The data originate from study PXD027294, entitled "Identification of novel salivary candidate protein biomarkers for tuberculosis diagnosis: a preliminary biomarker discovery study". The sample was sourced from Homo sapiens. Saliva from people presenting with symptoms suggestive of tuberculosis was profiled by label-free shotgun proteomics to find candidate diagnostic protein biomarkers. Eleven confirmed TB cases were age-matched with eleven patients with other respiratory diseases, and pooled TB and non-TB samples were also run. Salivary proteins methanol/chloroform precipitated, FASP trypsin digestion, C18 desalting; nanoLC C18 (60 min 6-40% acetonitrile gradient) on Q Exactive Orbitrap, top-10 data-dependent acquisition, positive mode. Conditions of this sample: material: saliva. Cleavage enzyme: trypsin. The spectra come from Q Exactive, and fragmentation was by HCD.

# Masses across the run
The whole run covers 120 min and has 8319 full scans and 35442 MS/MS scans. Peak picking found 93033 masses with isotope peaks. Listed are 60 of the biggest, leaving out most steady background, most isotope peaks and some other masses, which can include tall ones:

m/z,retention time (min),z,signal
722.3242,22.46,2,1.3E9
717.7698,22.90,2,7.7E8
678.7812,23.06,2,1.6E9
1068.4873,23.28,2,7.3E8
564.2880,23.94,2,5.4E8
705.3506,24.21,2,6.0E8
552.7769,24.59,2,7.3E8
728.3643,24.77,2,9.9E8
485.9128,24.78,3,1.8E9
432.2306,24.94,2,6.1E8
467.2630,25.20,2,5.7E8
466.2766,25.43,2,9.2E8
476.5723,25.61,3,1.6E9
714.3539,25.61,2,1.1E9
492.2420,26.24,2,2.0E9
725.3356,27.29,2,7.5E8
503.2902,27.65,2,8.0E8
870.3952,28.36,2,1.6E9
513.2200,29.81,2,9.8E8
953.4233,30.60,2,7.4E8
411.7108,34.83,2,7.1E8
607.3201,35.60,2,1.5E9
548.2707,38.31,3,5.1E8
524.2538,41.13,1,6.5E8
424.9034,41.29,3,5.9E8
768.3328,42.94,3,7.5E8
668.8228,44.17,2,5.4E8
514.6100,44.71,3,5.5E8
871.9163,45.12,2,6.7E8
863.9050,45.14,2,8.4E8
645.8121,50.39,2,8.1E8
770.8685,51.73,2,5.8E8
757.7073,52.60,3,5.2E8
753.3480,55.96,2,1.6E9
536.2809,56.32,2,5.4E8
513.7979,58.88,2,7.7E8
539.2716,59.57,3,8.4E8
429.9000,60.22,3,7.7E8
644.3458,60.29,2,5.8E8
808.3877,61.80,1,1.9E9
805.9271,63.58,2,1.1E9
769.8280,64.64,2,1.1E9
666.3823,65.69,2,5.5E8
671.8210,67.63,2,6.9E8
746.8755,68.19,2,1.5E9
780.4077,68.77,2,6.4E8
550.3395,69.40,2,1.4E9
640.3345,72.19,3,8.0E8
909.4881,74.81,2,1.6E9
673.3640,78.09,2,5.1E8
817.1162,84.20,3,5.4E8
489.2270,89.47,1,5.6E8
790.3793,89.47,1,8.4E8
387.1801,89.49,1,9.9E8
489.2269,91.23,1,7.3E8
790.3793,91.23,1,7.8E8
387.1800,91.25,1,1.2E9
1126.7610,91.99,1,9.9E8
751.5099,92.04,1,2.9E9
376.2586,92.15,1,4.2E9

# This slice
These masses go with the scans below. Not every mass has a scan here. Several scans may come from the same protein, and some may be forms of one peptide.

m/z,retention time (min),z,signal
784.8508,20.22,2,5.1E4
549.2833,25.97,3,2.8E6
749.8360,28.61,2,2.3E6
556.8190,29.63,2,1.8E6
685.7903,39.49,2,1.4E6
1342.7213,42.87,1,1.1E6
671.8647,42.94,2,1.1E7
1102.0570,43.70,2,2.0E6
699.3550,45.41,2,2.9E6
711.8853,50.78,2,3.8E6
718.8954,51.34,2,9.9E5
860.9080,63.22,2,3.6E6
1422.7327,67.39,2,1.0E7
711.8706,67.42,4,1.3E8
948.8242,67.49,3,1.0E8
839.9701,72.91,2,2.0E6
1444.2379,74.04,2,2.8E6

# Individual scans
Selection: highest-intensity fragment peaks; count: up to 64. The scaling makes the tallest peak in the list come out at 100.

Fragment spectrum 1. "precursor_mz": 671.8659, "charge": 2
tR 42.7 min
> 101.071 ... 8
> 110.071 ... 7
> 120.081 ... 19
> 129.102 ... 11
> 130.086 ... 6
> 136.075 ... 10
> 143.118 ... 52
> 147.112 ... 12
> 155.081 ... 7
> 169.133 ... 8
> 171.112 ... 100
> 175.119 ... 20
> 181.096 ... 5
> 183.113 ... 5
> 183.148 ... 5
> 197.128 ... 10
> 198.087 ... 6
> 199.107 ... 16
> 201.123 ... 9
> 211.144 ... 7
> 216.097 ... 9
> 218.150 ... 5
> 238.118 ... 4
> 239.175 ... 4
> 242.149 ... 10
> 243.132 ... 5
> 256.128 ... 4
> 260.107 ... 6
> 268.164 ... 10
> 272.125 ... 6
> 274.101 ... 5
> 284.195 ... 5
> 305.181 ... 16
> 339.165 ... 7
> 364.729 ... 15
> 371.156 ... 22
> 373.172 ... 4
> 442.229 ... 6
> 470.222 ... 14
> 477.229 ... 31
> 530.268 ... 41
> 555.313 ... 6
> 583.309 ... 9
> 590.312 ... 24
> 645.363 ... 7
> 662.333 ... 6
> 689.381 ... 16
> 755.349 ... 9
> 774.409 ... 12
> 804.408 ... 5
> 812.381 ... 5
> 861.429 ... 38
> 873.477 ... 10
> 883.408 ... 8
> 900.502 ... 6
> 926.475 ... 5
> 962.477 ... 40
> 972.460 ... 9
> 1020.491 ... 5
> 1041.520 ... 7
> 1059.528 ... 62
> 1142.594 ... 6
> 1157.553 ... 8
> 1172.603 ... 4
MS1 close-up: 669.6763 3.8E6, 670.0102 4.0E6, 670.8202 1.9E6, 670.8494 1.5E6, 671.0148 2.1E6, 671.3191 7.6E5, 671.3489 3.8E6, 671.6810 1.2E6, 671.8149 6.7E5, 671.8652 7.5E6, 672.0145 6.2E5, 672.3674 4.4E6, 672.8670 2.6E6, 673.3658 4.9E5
Fragment ions: y1 +K = 147.11, y2 +A = 218.15, y3 +S = 305.18, y5 +GD = 477.23, y6 +I = 590.31, y7 +V = 689.38, y8 +D = 804.41, y9 +G = 861.43, y10 +T = 962.48, y11 +P = 1059.53, y11++ = 530.27, y12 +L = 1172.60, b2 +AV = 171.11, b3 +L = 284.20, y1-H2O = 129.10, y1-NH3 = 130.09, y2-NH3 = 201.12, y11-H2O = 1041.52, a2 = 143.12, internal PT-H2O = 181.10, internal LP-CO = 183.15, internal PT = 199.11, internal LP = 211.14, internal PTG-H2O = 238.12, internal PTG = 256.13, internal GDV = 272.13, internal TGD = 274.10, internal PTGD = 371.16, internal TGDV = 373.17, internal PTGDV = 470.22, internal PTGDVI = 583.31
Candidates: {"AVLPTGDVIGDSAK": "very high"}
From: Alpha-2-macroglobulin (A2M, P01023)

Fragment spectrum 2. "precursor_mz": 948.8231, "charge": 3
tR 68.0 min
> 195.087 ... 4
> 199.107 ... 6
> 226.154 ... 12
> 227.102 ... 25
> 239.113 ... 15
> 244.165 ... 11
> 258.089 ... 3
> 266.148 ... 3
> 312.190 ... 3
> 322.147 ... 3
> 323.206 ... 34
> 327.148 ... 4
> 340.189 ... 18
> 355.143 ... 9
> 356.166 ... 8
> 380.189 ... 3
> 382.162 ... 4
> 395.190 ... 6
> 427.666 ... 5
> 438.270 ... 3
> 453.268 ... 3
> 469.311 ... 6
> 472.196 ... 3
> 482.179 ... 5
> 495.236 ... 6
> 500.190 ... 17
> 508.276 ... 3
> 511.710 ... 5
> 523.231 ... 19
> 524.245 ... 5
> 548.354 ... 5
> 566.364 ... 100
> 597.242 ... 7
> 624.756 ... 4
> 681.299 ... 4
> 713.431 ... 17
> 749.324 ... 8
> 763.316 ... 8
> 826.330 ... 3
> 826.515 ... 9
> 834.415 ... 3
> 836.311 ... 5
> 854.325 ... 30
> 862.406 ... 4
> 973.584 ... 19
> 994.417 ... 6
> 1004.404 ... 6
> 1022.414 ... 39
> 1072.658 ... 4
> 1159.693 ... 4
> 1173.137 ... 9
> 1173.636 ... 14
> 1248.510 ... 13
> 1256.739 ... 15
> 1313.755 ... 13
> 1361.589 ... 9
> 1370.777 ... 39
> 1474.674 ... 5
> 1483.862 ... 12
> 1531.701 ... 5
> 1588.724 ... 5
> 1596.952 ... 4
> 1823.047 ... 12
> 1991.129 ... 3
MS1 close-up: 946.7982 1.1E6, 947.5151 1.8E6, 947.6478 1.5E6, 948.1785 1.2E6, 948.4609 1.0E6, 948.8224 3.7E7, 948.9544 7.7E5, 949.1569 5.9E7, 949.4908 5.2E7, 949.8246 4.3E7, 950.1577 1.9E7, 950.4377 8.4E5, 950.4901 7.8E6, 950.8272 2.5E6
Fragment ions: y2 +PK = 244.17, y4 +PK = 469.31, y5 +P = 566.36, y6 +F = 713.43, y7 +L = 826.52, y8 +F = 973.58, y9 +V = 1072.66, y10 +S = 1159.69, y11 +P = 1256.74, y12 +G = 1313.76, y13 +G = 1370.78, y14 +L = 1483.86, y15 +L = 1596.95, y17 +PE = 1823.05, y19 +PA = 1991.13, y22++ +PPC[Carbamidomethyl] = 1173.14, b2 +TH = 239.11, b4 +TC[Carbamidomethyl] = 500.19, b5 +P = 597.24, b7 +PC[Carbamidomethyl] = 854.33, b7++ = 427.67, b9 +PA = 1022.41, b9++ = 511.71, b11 +PE = 1248.51, b11++ = 624.76, b12 +L = 1361.59, b12++ = 681.30, b13 +L = 1474.67, b14 +G = 1531.70, b15 +G = 1588.72, y2-H2O = 226.15, b3-H2O = 322.15, b4-H2O = 482.18, b7-H2O = 836.31, b9-H2O = 1004.40, a4 = 472.20, a7 = 826.33, a9 = 994.42, internal PE-CO = 199.11, internal PE = 227.10, internal C[Carbamidomethyl]P = 258.09, internal PAP = 266.15, internal PPK = 323.21, internal C[Carbamidomethyl]PP = 355.14, internal PAPE = 395.19, internal PELL = 453.27, internal PAPEL = 508.28, internal PPC[Carbamidomethyl]PA = 523.23, y22++ iso1 = 1173.64
Candidates: {"THTC[Carbamidomethyl]PPC[Carbamidomethyl]PAPELLGGPSVFLFPPKPK": "very high"}
From: Immunoglobulin gamma-1 heavy chain (P0DOX5) (or a close relative)

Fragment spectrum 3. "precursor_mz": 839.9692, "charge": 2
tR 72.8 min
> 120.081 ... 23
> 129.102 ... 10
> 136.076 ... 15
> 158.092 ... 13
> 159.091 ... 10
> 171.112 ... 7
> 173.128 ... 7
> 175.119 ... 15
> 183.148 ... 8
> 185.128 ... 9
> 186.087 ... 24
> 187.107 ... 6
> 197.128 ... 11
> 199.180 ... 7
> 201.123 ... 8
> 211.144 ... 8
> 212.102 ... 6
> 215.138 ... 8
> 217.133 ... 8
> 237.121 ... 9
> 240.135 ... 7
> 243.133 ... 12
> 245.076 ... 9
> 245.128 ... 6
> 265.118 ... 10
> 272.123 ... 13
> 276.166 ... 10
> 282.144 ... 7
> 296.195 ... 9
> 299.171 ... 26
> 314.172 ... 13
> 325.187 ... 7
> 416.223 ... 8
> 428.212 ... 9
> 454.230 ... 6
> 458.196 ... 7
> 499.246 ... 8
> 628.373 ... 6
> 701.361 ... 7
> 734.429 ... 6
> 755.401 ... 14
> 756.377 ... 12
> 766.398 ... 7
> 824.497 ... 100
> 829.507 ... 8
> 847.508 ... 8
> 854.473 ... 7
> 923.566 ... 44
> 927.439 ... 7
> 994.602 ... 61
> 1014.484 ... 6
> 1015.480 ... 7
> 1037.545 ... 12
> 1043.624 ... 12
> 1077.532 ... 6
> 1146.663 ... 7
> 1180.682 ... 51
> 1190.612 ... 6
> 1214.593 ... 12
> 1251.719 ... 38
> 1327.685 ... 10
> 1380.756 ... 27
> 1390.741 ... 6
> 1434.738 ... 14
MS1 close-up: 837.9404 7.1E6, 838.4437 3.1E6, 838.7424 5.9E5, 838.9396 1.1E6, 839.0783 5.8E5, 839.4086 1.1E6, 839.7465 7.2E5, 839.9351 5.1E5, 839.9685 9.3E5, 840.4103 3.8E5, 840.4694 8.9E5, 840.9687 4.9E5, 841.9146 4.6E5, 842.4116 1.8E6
Fragment ions: y1 +R = 175.12, y4 +GPS = 416.22, y6 +VL = 628.37, y8 +PV = 824.50, y9 +V = 923.57, y10 +A = 994.60, y11 +W = 1180.68, y12 +A = 1251.72, y13 +E = 1380.76, b2 +NA = 186.09, b3 +L = 299.17, b4 +E = 428.21, b5 +A = 499.25, b3-NH3 = 282.14, a2 = 158.09, internal AV = 171.11, internal AL = 185.13, internal VP = 197.13, internal LE-CO = 215.14, internal LE = 243.13, internal VPV = 296.20, internal ALE = 314.17, Imm-W = 159.09
Candidates: {"NALEAWAVPVVLGPSR": "very high"}
From: 3-galactosyl-N-acetylglucosaminide 4-alpha-L-fucosyltransferase FUT3 (FUT3, P21217) (or a close relative)
Probably mixed in: DGVADVSIEDSVISLSGDHC[Carbamidomethyl]IIGR (3+, m/z 838.74): b3 = 272.12, y6 = 755.40, y8 = 927.44, y11 = 1214.59, y12 = 1327.69

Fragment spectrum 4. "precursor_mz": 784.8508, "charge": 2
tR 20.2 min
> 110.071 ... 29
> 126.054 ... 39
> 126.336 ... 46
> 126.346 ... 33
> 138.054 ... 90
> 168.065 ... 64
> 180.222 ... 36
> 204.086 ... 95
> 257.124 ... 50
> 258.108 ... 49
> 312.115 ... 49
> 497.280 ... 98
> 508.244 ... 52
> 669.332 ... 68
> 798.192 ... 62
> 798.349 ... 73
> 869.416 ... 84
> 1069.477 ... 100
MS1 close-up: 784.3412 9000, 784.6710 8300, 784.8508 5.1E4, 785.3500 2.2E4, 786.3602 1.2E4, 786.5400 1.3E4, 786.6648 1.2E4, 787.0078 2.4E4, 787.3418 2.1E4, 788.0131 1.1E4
Fragment ions: y5 = 497.28, y7 +GD = 669.33, y9 +AE = 869.42, y11 +AE = 1069.48, b3 +GEA = 258.11, internal GQA = 257.12
Candidates: {"GEAGGQAEAEGDAPGPR": "high"}
From: Cell growth regulator with EF hand domain protein 1 (CGREF1, Q99674)

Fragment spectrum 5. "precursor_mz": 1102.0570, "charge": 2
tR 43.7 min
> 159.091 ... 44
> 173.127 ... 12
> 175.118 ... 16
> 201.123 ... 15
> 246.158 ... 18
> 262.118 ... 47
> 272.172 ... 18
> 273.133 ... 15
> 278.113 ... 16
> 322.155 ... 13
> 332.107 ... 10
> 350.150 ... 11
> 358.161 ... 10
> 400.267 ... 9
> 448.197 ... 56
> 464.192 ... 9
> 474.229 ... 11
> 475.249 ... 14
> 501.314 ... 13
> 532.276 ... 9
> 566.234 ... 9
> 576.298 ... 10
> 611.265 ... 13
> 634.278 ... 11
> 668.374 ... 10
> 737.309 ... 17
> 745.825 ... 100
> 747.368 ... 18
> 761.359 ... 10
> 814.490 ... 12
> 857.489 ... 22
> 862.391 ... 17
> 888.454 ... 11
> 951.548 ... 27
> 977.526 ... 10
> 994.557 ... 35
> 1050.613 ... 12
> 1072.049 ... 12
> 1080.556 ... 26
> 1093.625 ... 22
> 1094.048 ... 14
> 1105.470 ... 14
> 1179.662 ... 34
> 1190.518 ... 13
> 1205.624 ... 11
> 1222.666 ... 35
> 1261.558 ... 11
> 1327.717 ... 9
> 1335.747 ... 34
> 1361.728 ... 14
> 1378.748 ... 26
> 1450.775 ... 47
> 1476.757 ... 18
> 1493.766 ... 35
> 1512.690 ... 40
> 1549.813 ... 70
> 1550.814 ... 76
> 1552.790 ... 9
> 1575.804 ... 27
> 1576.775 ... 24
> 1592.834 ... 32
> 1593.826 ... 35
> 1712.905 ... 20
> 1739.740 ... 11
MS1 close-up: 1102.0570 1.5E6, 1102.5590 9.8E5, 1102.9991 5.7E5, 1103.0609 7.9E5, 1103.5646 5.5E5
Fragment ions: y1 +R = 175.12, y2 +P = 272.17, y3 +K = 400.27, y4 +T = 501.31, y7 +NAK[Carbamyl] = 857.49, y8 +H = 994.56, y9 +V = 1093.63, y10 +E = 1222.67, y12 +GV = 1378.75, y13 +D = 1493.77, y14 +V = 1592.83, b2 +FN = 262.12, b3 +W = 448.20, b4 +Y = 611.27, y8-NH3 = 977.53, y10-NH3 = 1205.62, y12-NH3 = 1361.73, y13-NH3 = 1476.76, y14-NH3 = 1575.80, internal NWY = 464.19, Imm-W = 159.09, y14 iso1 = 1593.83
Candidates: {"FNWYVDGVEVHNAK[Carbamyl]TKPR": "moderate"}
From: Immunoglobulin gamma-1 heavy chain (P0DOX5) (or a close relative), if the peptide is right

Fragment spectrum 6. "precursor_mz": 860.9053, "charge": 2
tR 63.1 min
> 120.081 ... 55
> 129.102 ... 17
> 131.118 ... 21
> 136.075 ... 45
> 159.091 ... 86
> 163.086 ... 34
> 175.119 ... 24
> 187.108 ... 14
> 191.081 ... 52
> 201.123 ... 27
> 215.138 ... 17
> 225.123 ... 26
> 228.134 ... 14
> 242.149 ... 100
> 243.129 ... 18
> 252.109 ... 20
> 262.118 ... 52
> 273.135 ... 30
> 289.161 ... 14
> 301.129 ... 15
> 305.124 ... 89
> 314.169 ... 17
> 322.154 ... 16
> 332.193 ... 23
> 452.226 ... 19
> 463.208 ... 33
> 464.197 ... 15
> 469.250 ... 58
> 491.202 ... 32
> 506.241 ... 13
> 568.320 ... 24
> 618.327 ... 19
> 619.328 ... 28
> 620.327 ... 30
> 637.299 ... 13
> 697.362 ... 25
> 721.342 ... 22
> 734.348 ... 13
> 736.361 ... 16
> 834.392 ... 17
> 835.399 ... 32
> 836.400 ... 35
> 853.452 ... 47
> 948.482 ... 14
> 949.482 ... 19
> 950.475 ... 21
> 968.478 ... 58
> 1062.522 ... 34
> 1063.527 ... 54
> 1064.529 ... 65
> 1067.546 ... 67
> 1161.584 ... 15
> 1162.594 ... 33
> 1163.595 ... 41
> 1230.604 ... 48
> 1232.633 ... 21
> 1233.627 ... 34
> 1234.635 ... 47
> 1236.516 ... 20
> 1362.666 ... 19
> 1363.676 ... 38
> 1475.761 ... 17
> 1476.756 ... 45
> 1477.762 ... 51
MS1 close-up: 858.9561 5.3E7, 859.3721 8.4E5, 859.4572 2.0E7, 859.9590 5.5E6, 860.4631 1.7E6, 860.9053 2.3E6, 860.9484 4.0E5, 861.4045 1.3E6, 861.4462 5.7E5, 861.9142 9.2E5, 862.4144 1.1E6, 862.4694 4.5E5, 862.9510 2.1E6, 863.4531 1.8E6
Fragment ions: y3 +NAK = 332.19, y4 +H = 469.25, y5 +V = 568.32, y6 +E = 697.36, y8 +GV = 853.45, y9 +D = 968.48, y10 +V = 1067.55, y11 +Y = 1230.60, b1 +[Carbamyl]-F = 191.08, b2 +N = 305.12, b3 +W = 491.20, y1-H2O = 129.10, y2-NH3 = 201.12, y4-NH3 = 452.23, y9-H2O = 950.48, a1 = 163.09, a3 = 463.21, internal HN = 252.11, internal NW-CO = 273.14, internal NW = 301.13, Imm-F = 120.08, Imm-Y = 136.08, Imm-W = 159.09
Candidates: {"[Carbamyl]-FNWYVDGVEVHNAK": "high"}
From: Immunoglobulin gamma-1 heavy chain (P0DOX5) (or a close relative)

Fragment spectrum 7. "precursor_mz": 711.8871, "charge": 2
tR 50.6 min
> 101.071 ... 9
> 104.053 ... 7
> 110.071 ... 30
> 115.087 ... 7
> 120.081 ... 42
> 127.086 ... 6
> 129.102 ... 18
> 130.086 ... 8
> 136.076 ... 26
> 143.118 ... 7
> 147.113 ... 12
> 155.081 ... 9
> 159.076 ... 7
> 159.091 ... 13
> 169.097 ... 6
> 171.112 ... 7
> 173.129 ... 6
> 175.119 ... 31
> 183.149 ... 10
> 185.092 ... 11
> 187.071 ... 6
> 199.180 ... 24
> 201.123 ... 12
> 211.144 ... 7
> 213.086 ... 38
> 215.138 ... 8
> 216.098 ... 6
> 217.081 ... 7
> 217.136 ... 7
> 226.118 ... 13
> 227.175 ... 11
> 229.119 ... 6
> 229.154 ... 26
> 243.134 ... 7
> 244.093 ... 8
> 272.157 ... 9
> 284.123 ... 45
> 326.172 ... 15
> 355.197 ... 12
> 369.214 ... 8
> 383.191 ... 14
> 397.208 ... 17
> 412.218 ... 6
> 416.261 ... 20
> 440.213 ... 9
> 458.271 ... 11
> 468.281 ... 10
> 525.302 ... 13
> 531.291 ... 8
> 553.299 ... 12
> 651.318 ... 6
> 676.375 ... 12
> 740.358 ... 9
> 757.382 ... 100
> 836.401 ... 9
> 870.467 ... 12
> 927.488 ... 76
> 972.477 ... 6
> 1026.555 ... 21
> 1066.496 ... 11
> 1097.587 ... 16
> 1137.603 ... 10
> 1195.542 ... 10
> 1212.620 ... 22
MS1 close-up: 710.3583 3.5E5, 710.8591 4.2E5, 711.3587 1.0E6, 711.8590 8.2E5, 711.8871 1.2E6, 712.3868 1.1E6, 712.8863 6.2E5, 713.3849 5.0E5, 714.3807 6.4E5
Fragment ions: y1 +K = 147.11, y3 +SY = 397.21, y5 +GV = 553.30, y10 = 1097.59, b2 +DP = 213.09, b3 +I = 326.17, b5 +KA = 525.30, b7 +MT = 757.38, b8 +L = 870.47, b9 +G = 927.49, b10 +V = 1026.56, y1-H2O = 129.10, y1-NH3 = 130.09, b7-NH3 = 740.36, a2 = 185.09, internal TLG = 272.16, Imm-M = 104.05, Imm-Y = 136.08
Candidates: {"DPIKAMTLGVSYK": "very high"}
From: Titin (TTN, Q8WZ42)

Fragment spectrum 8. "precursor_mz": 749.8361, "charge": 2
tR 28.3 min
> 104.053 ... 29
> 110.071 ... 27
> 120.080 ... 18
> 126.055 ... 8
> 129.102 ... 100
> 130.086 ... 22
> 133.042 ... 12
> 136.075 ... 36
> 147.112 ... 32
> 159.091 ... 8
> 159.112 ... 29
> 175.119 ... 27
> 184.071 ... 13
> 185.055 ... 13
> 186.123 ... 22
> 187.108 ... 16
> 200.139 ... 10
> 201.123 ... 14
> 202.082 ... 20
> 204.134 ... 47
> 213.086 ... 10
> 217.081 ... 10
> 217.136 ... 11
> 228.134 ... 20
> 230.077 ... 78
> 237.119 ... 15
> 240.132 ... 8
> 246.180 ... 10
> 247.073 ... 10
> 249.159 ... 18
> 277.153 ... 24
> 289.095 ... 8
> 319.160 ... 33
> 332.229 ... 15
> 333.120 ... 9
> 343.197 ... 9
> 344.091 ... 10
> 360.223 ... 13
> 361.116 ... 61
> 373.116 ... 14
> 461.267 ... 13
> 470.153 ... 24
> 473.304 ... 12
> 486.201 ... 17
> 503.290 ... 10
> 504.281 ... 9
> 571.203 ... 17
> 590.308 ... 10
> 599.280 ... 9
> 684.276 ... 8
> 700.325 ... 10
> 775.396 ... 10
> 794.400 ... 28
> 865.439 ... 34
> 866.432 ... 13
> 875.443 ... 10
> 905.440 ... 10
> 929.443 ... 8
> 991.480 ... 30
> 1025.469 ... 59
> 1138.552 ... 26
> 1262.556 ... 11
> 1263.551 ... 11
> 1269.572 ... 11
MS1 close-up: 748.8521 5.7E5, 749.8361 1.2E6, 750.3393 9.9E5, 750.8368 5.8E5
Fragment ions: y1 +K = 147.11, y3 +GK = 332.23, y4 +E = 461.27, y5 +E = 590.31, y7 +GF = 794.40, y8 +A = 865.44, y9 +C[Carbamidomethyl] = 1025.47, y10 +L = 1138.55, b2 +ND = 230.08, b3 +M = 361.12, y1-H2O = 129.10, y1-NH3 = 130.09, b3-NH3 = 344.09, a2 = 202.08, a3 = 333.12, internal C[Carbamidomethyl]AG = 289.10, Imm-M = 104.05, Imm-F = 120.08, Imm-C(cam) = 133.04
Candidates: {"NDMLC[Carbamidomethyl]AGFEEGKK": "very high"}
From: Serine protease 27 (PRSS27, Q9BQR3)

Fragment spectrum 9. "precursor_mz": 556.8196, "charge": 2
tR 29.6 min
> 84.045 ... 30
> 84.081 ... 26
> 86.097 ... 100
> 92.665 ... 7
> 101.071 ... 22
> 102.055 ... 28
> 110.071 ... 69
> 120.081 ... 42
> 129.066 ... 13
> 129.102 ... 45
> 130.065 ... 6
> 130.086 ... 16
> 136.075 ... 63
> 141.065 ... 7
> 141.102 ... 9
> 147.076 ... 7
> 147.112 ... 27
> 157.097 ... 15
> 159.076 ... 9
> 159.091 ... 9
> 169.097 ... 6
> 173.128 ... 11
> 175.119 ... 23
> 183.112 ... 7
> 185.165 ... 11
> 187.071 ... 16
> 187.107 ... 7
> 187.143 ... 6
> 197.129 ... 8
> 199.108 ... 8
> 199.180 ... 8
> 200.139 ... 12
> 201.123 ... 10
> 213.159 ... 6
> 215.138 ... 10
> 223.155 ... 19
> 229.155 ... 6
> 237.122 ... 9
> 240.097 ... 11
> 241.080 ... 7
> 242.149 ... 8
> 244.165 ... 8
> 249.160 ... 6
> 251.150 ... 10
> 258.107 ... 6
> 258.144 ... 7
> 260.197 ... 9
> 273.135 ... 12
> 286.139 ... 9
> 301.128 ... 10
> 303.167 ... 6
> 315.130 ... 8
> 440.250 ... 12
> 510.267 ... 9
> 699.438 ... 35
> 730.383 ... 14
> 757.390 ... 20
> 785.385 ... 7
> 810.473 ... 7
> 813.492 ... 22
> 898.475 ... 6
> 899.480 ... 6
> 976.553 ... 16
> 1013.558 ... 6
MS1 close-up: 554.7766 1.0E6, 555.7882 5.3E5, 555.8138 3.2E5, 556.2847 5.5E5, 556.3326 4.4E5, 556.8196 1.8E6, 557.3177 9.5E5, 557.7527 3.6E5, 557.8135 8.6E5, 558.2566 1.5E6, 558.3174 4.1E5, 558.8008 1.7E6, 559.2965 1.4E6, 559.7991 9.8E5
Fragment ions: y1 +K = 147.11, y2 +L = 260.20, y6 = 699.44, y9 +GEQ = 1013.56, b2 +VG = 157.10, b3 +E = 286.14, y1-NH3 = 130.09, y7-NH3 = 810.47, a2 = 129.10, a3 = 258.14, internal GEQ = 315.13, internal QPTL = 440.25, Imm-E-H2O = 84.05, Imm-K-NH3 = 84.08, Imm-L/I = 86.10, Imm-Q = 101.07, Imm-E = 102.06
Candidates: {"VGEQPTLQLK": "very high"}
From: Interleukin-36 gamma (IL36G, Q9NZH8)

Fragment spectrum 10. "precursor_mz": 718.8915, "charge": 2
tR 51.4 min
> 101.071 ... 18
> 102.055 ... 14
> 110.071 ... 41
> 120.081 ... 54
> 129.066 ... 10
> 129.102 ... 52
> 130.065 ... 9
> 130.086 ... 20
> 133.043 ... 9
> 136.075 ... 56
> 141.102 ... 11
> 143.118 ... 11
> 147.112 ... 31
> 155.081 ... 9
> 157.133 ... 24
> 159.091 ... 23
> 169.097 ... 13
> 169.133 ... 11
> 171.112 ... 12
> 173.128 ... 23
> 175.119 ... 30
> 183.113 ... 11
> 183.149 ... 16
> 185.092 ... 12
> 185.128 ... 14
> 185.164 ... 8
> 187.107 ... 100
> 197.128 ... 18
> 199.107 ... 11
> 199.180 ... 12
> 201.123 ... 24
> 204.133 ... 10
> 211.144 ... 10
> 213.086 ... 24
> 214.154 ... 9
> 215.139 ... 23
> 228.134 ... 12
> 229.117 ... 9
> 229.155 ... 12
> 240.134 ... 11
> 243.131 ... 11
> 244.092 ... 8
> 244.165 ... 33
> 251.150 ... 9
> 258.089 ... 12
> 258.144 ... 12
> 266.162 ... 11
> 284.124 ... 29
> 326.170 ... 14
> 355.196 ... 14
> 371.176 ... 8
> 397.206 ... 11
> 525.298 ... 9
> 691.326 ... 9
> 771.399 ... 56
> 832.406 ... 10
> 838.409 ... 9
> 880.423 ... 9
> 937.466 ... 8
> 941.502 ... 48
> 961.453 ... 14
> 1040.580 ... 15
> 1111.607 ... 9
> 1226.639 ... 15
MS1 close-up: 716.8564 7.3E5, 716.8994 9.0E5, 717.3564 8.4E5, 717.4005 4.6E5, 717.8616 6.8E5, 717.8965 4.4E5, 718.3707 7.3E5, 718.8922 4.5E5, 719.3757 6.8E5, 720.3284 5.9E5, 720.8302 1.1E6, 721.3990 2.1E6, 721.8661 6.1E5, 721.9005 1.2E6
Fragment ions: y1 +K = 147.11, y3 +SY = 397.21, y10 = 1111.61, b2 +DP = 213.09, b3 +I = 326.17, b7 = 771.40, b9 +LG = 941.50, b10 +V = 1040.58, y1-H2O = 129.10, y1-NH3 = 130.09, a2 = 185.09, Imm-Y = 136.08
Candidates: {"DPIK[Methyl]AMTLGVSYK": "very low"}
From: Titin (TTN, Q8WZ42), if the peptide is right

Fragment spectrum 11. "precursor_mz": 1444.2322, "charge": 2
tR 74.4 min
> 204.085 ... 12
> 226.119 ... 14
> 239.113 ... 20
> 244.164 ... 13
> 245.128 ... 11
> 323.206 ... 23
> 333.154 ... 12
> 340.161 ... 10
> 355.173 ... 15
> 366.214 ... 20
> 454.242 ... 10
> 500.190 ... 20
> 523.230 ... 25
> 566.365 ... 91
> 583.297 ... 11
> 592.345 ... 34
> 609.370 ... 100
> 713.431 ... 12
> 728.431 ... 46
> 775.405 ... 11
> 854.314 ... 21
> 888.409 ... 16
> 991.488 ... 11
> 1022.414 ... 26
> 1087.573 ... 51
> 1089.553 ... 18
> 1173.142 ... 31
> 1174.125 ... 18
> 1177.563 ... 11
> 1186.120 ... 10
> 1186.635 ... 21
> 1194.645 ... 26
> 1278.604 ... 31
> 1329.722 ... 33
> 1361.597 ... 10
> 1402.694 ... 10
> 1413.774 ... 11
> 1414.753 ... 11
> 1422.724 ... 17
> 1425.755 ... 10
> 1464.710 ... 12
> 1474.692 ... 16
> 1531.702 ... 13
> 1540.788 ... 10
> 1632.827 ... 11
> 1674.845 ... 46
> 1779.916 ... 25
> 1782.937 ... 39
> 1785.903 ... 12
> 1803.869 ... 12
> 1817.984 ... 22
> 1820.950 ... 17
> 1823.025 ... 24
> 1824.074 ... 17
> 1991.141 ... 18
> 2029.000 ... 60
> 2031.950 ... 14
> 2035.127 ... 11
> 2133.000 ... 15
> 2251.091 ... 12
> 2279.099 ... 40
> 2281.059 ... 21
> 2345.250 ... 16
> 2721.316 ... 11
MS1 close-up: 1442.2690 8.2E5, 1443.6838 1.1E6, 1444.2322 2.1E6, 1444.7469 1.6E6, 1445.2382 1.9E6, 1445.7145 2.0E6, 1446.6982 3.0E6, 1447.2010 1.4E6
Fragment ions: -
Candidates: unassigned

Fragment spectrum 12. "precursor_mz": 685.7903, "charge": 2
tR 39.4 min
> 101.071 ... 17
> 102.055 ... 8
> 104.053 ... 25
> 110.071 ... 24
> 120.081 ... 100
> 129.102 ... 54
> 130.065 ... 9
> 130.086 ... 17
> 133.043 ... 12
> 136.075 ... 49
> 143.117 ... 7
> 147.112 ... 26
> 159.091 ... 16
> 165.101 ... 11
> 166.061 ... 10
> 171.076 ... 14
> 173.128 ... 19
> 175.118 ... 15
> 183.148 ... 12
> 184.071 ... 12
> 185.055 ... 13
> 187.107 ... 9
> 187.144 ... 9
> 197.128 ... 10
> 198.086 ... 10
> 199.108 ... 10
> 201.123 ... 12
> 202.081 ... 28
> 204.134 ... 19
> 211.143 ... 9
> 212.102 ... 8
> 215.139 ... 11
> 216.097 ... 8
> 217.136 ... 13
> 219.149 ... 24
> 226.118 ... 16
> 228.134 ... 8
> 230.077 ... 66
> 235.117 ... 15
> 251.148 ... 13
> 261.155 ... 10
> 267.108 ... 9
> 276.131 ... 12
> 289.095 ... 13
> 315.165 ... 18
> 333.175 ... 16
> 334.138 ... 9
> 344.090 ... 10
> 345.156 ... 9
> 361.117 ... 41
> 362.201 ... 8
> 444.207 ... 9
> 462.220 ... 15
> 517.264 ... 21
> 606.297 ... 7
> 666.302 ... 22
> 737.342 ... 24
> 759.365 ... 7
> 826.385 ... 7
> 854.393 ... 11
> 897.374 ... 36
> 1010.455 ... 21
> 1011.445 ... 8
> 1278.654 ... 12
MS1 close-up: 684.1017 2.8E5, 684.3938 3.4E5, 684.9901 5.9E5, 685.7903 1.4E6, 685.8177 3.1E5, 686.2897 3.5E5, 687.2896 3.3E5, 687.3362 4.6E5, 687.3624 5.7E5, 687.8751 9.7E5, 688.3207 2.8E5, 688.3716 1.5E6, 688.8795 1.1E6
Relative to scan 8, the neutral mass is about 128.09 Da lighter. The peaks in common include that scan's b2, b3 and y1. Moved by the same mass: scan 8's y3 to 204.13 (y2 here), y4 to 333.18 (y3 here), y5 to 462.22 (y4 here), y7 to 666.30 (y6 here), y8 to 737.34 (y7 here).
Fragment ions: y1 +K = 147.11, y2 +G = 204.13, y3 +E = 333.18, y4 +E = 462.22, y6 +GF = 666.30, y7 +A = 737.34, y8 +C[Carbamidomethyl] = 897.37, y9 +L = 1010.46, b2 +ND = 230.08, b3 +M = 361.12, y1-H2O = 129.10, y1-NH3 = 130.09, y2-NH3 = 187.11, y3-H2O = 315.17, y4-H2O = 444.21, b3-NH3 = 344.09, a2 = 202.08, internal AGF = 276.13, internal C[Carbamidomethyl]AG = 289.10, internal GFE = 334.14, internal LC[Carbamidomethyl]A = 345.16, Imm-E = 102.06, Imm-M = 104.05, Imm-F = 120.08, Imm-C(cam) = 133.04
Candidates: {"NDMLC[Carbamidomethyl]AGFEEGK": "very high"}
From: Serine protease 27 (PRSS27, Q9BQR3)

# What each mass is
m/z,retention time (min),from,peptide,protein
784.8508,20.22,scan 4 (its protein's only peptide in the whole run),GEAGGQAEAEGDAPGPR,CGREF1 (rests on one peptide)
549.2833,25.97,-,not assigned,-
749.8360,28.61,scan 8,NDMLC[Carbamidomethyl]AGFEEGKK,PRSS27
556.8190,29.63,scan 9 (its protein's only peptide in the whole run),VGEQPTLQLK,IL36G (rests on one peptide)
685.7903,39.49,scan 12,NDMLC[Carbamidomethyl]AGFEEGK,PRSS27
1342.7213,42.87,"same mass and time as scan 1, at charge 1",AVLPTGDVIGDSAK,A2M
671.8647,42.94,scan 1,AVLPTGDVIGDSAK,A2M
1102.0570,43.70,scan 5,FNWYVDGVEVHNAK[Carbamyl]TKPR (uncertain),"Immunoglobulin gamma-1 heavy chain (P0DOX5) (or a close relative), if the peptide is right"
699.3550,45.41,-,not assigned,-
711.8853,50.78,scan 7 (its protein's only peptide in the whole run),DPIKAMTLGVSYK,TTN (rests on one peptide)
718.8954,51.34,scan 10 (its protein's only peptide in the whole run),DPIK[Methyl]AMTLGVSYK (only a guess),"TTN, if the peptide is right (rests on one peptide)"
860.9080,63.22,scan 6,[Carbamyl]-FNWYVDGVEVHNAK,Immunoglobulin gamma-1 heavy chain (P0DOX5) (or a close relative)
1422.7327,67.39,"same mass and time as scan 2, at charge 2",THTC[Carbamidomethyl]PPC[Carbamidomethyl]PAPELLGGPSVFLFPPKPK,Immunoglobulin gamma-1 heavy chain (P0DOX5) (or a close relative)
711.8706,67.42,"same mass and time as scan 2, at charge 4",THTC[Carbamidomethyl]PPC[Carbamidomethyl]PAPELLGGPSVFLFPPKPK,Immunoglobulin gamma-1 heavy chain (P0DOX5) (or a close relative)
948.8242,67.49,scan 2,THTC[Carbamidomethyl]PPC[Carbamidomethyl]PAPELLGGPSVFLFPPKPK,Immunoglobulin gamma-1 heavy chain (P0DOX5) (or a close relative)
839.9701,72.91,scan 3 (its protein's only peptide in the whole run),NALEAWAVPVVLGPSR,FUT3 (or a close relative) (rests on one peptide)
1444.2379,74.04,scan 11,not assigned,-

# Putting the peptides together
- Scans 2 and 6: 2 peptides of Immunoglobulin gamma-1 heavy chain (P0DOX5). These scans cover residues 225-250 and 277-290 of its 449 residues. Each could also come from a close relative. Scan 5 may belong here too.
- Scans 8 and 12: 2 peptides of Serine protease 27 (PRSS27, Q9BQR3). These scans cover residues 210-222 of its 290 residues.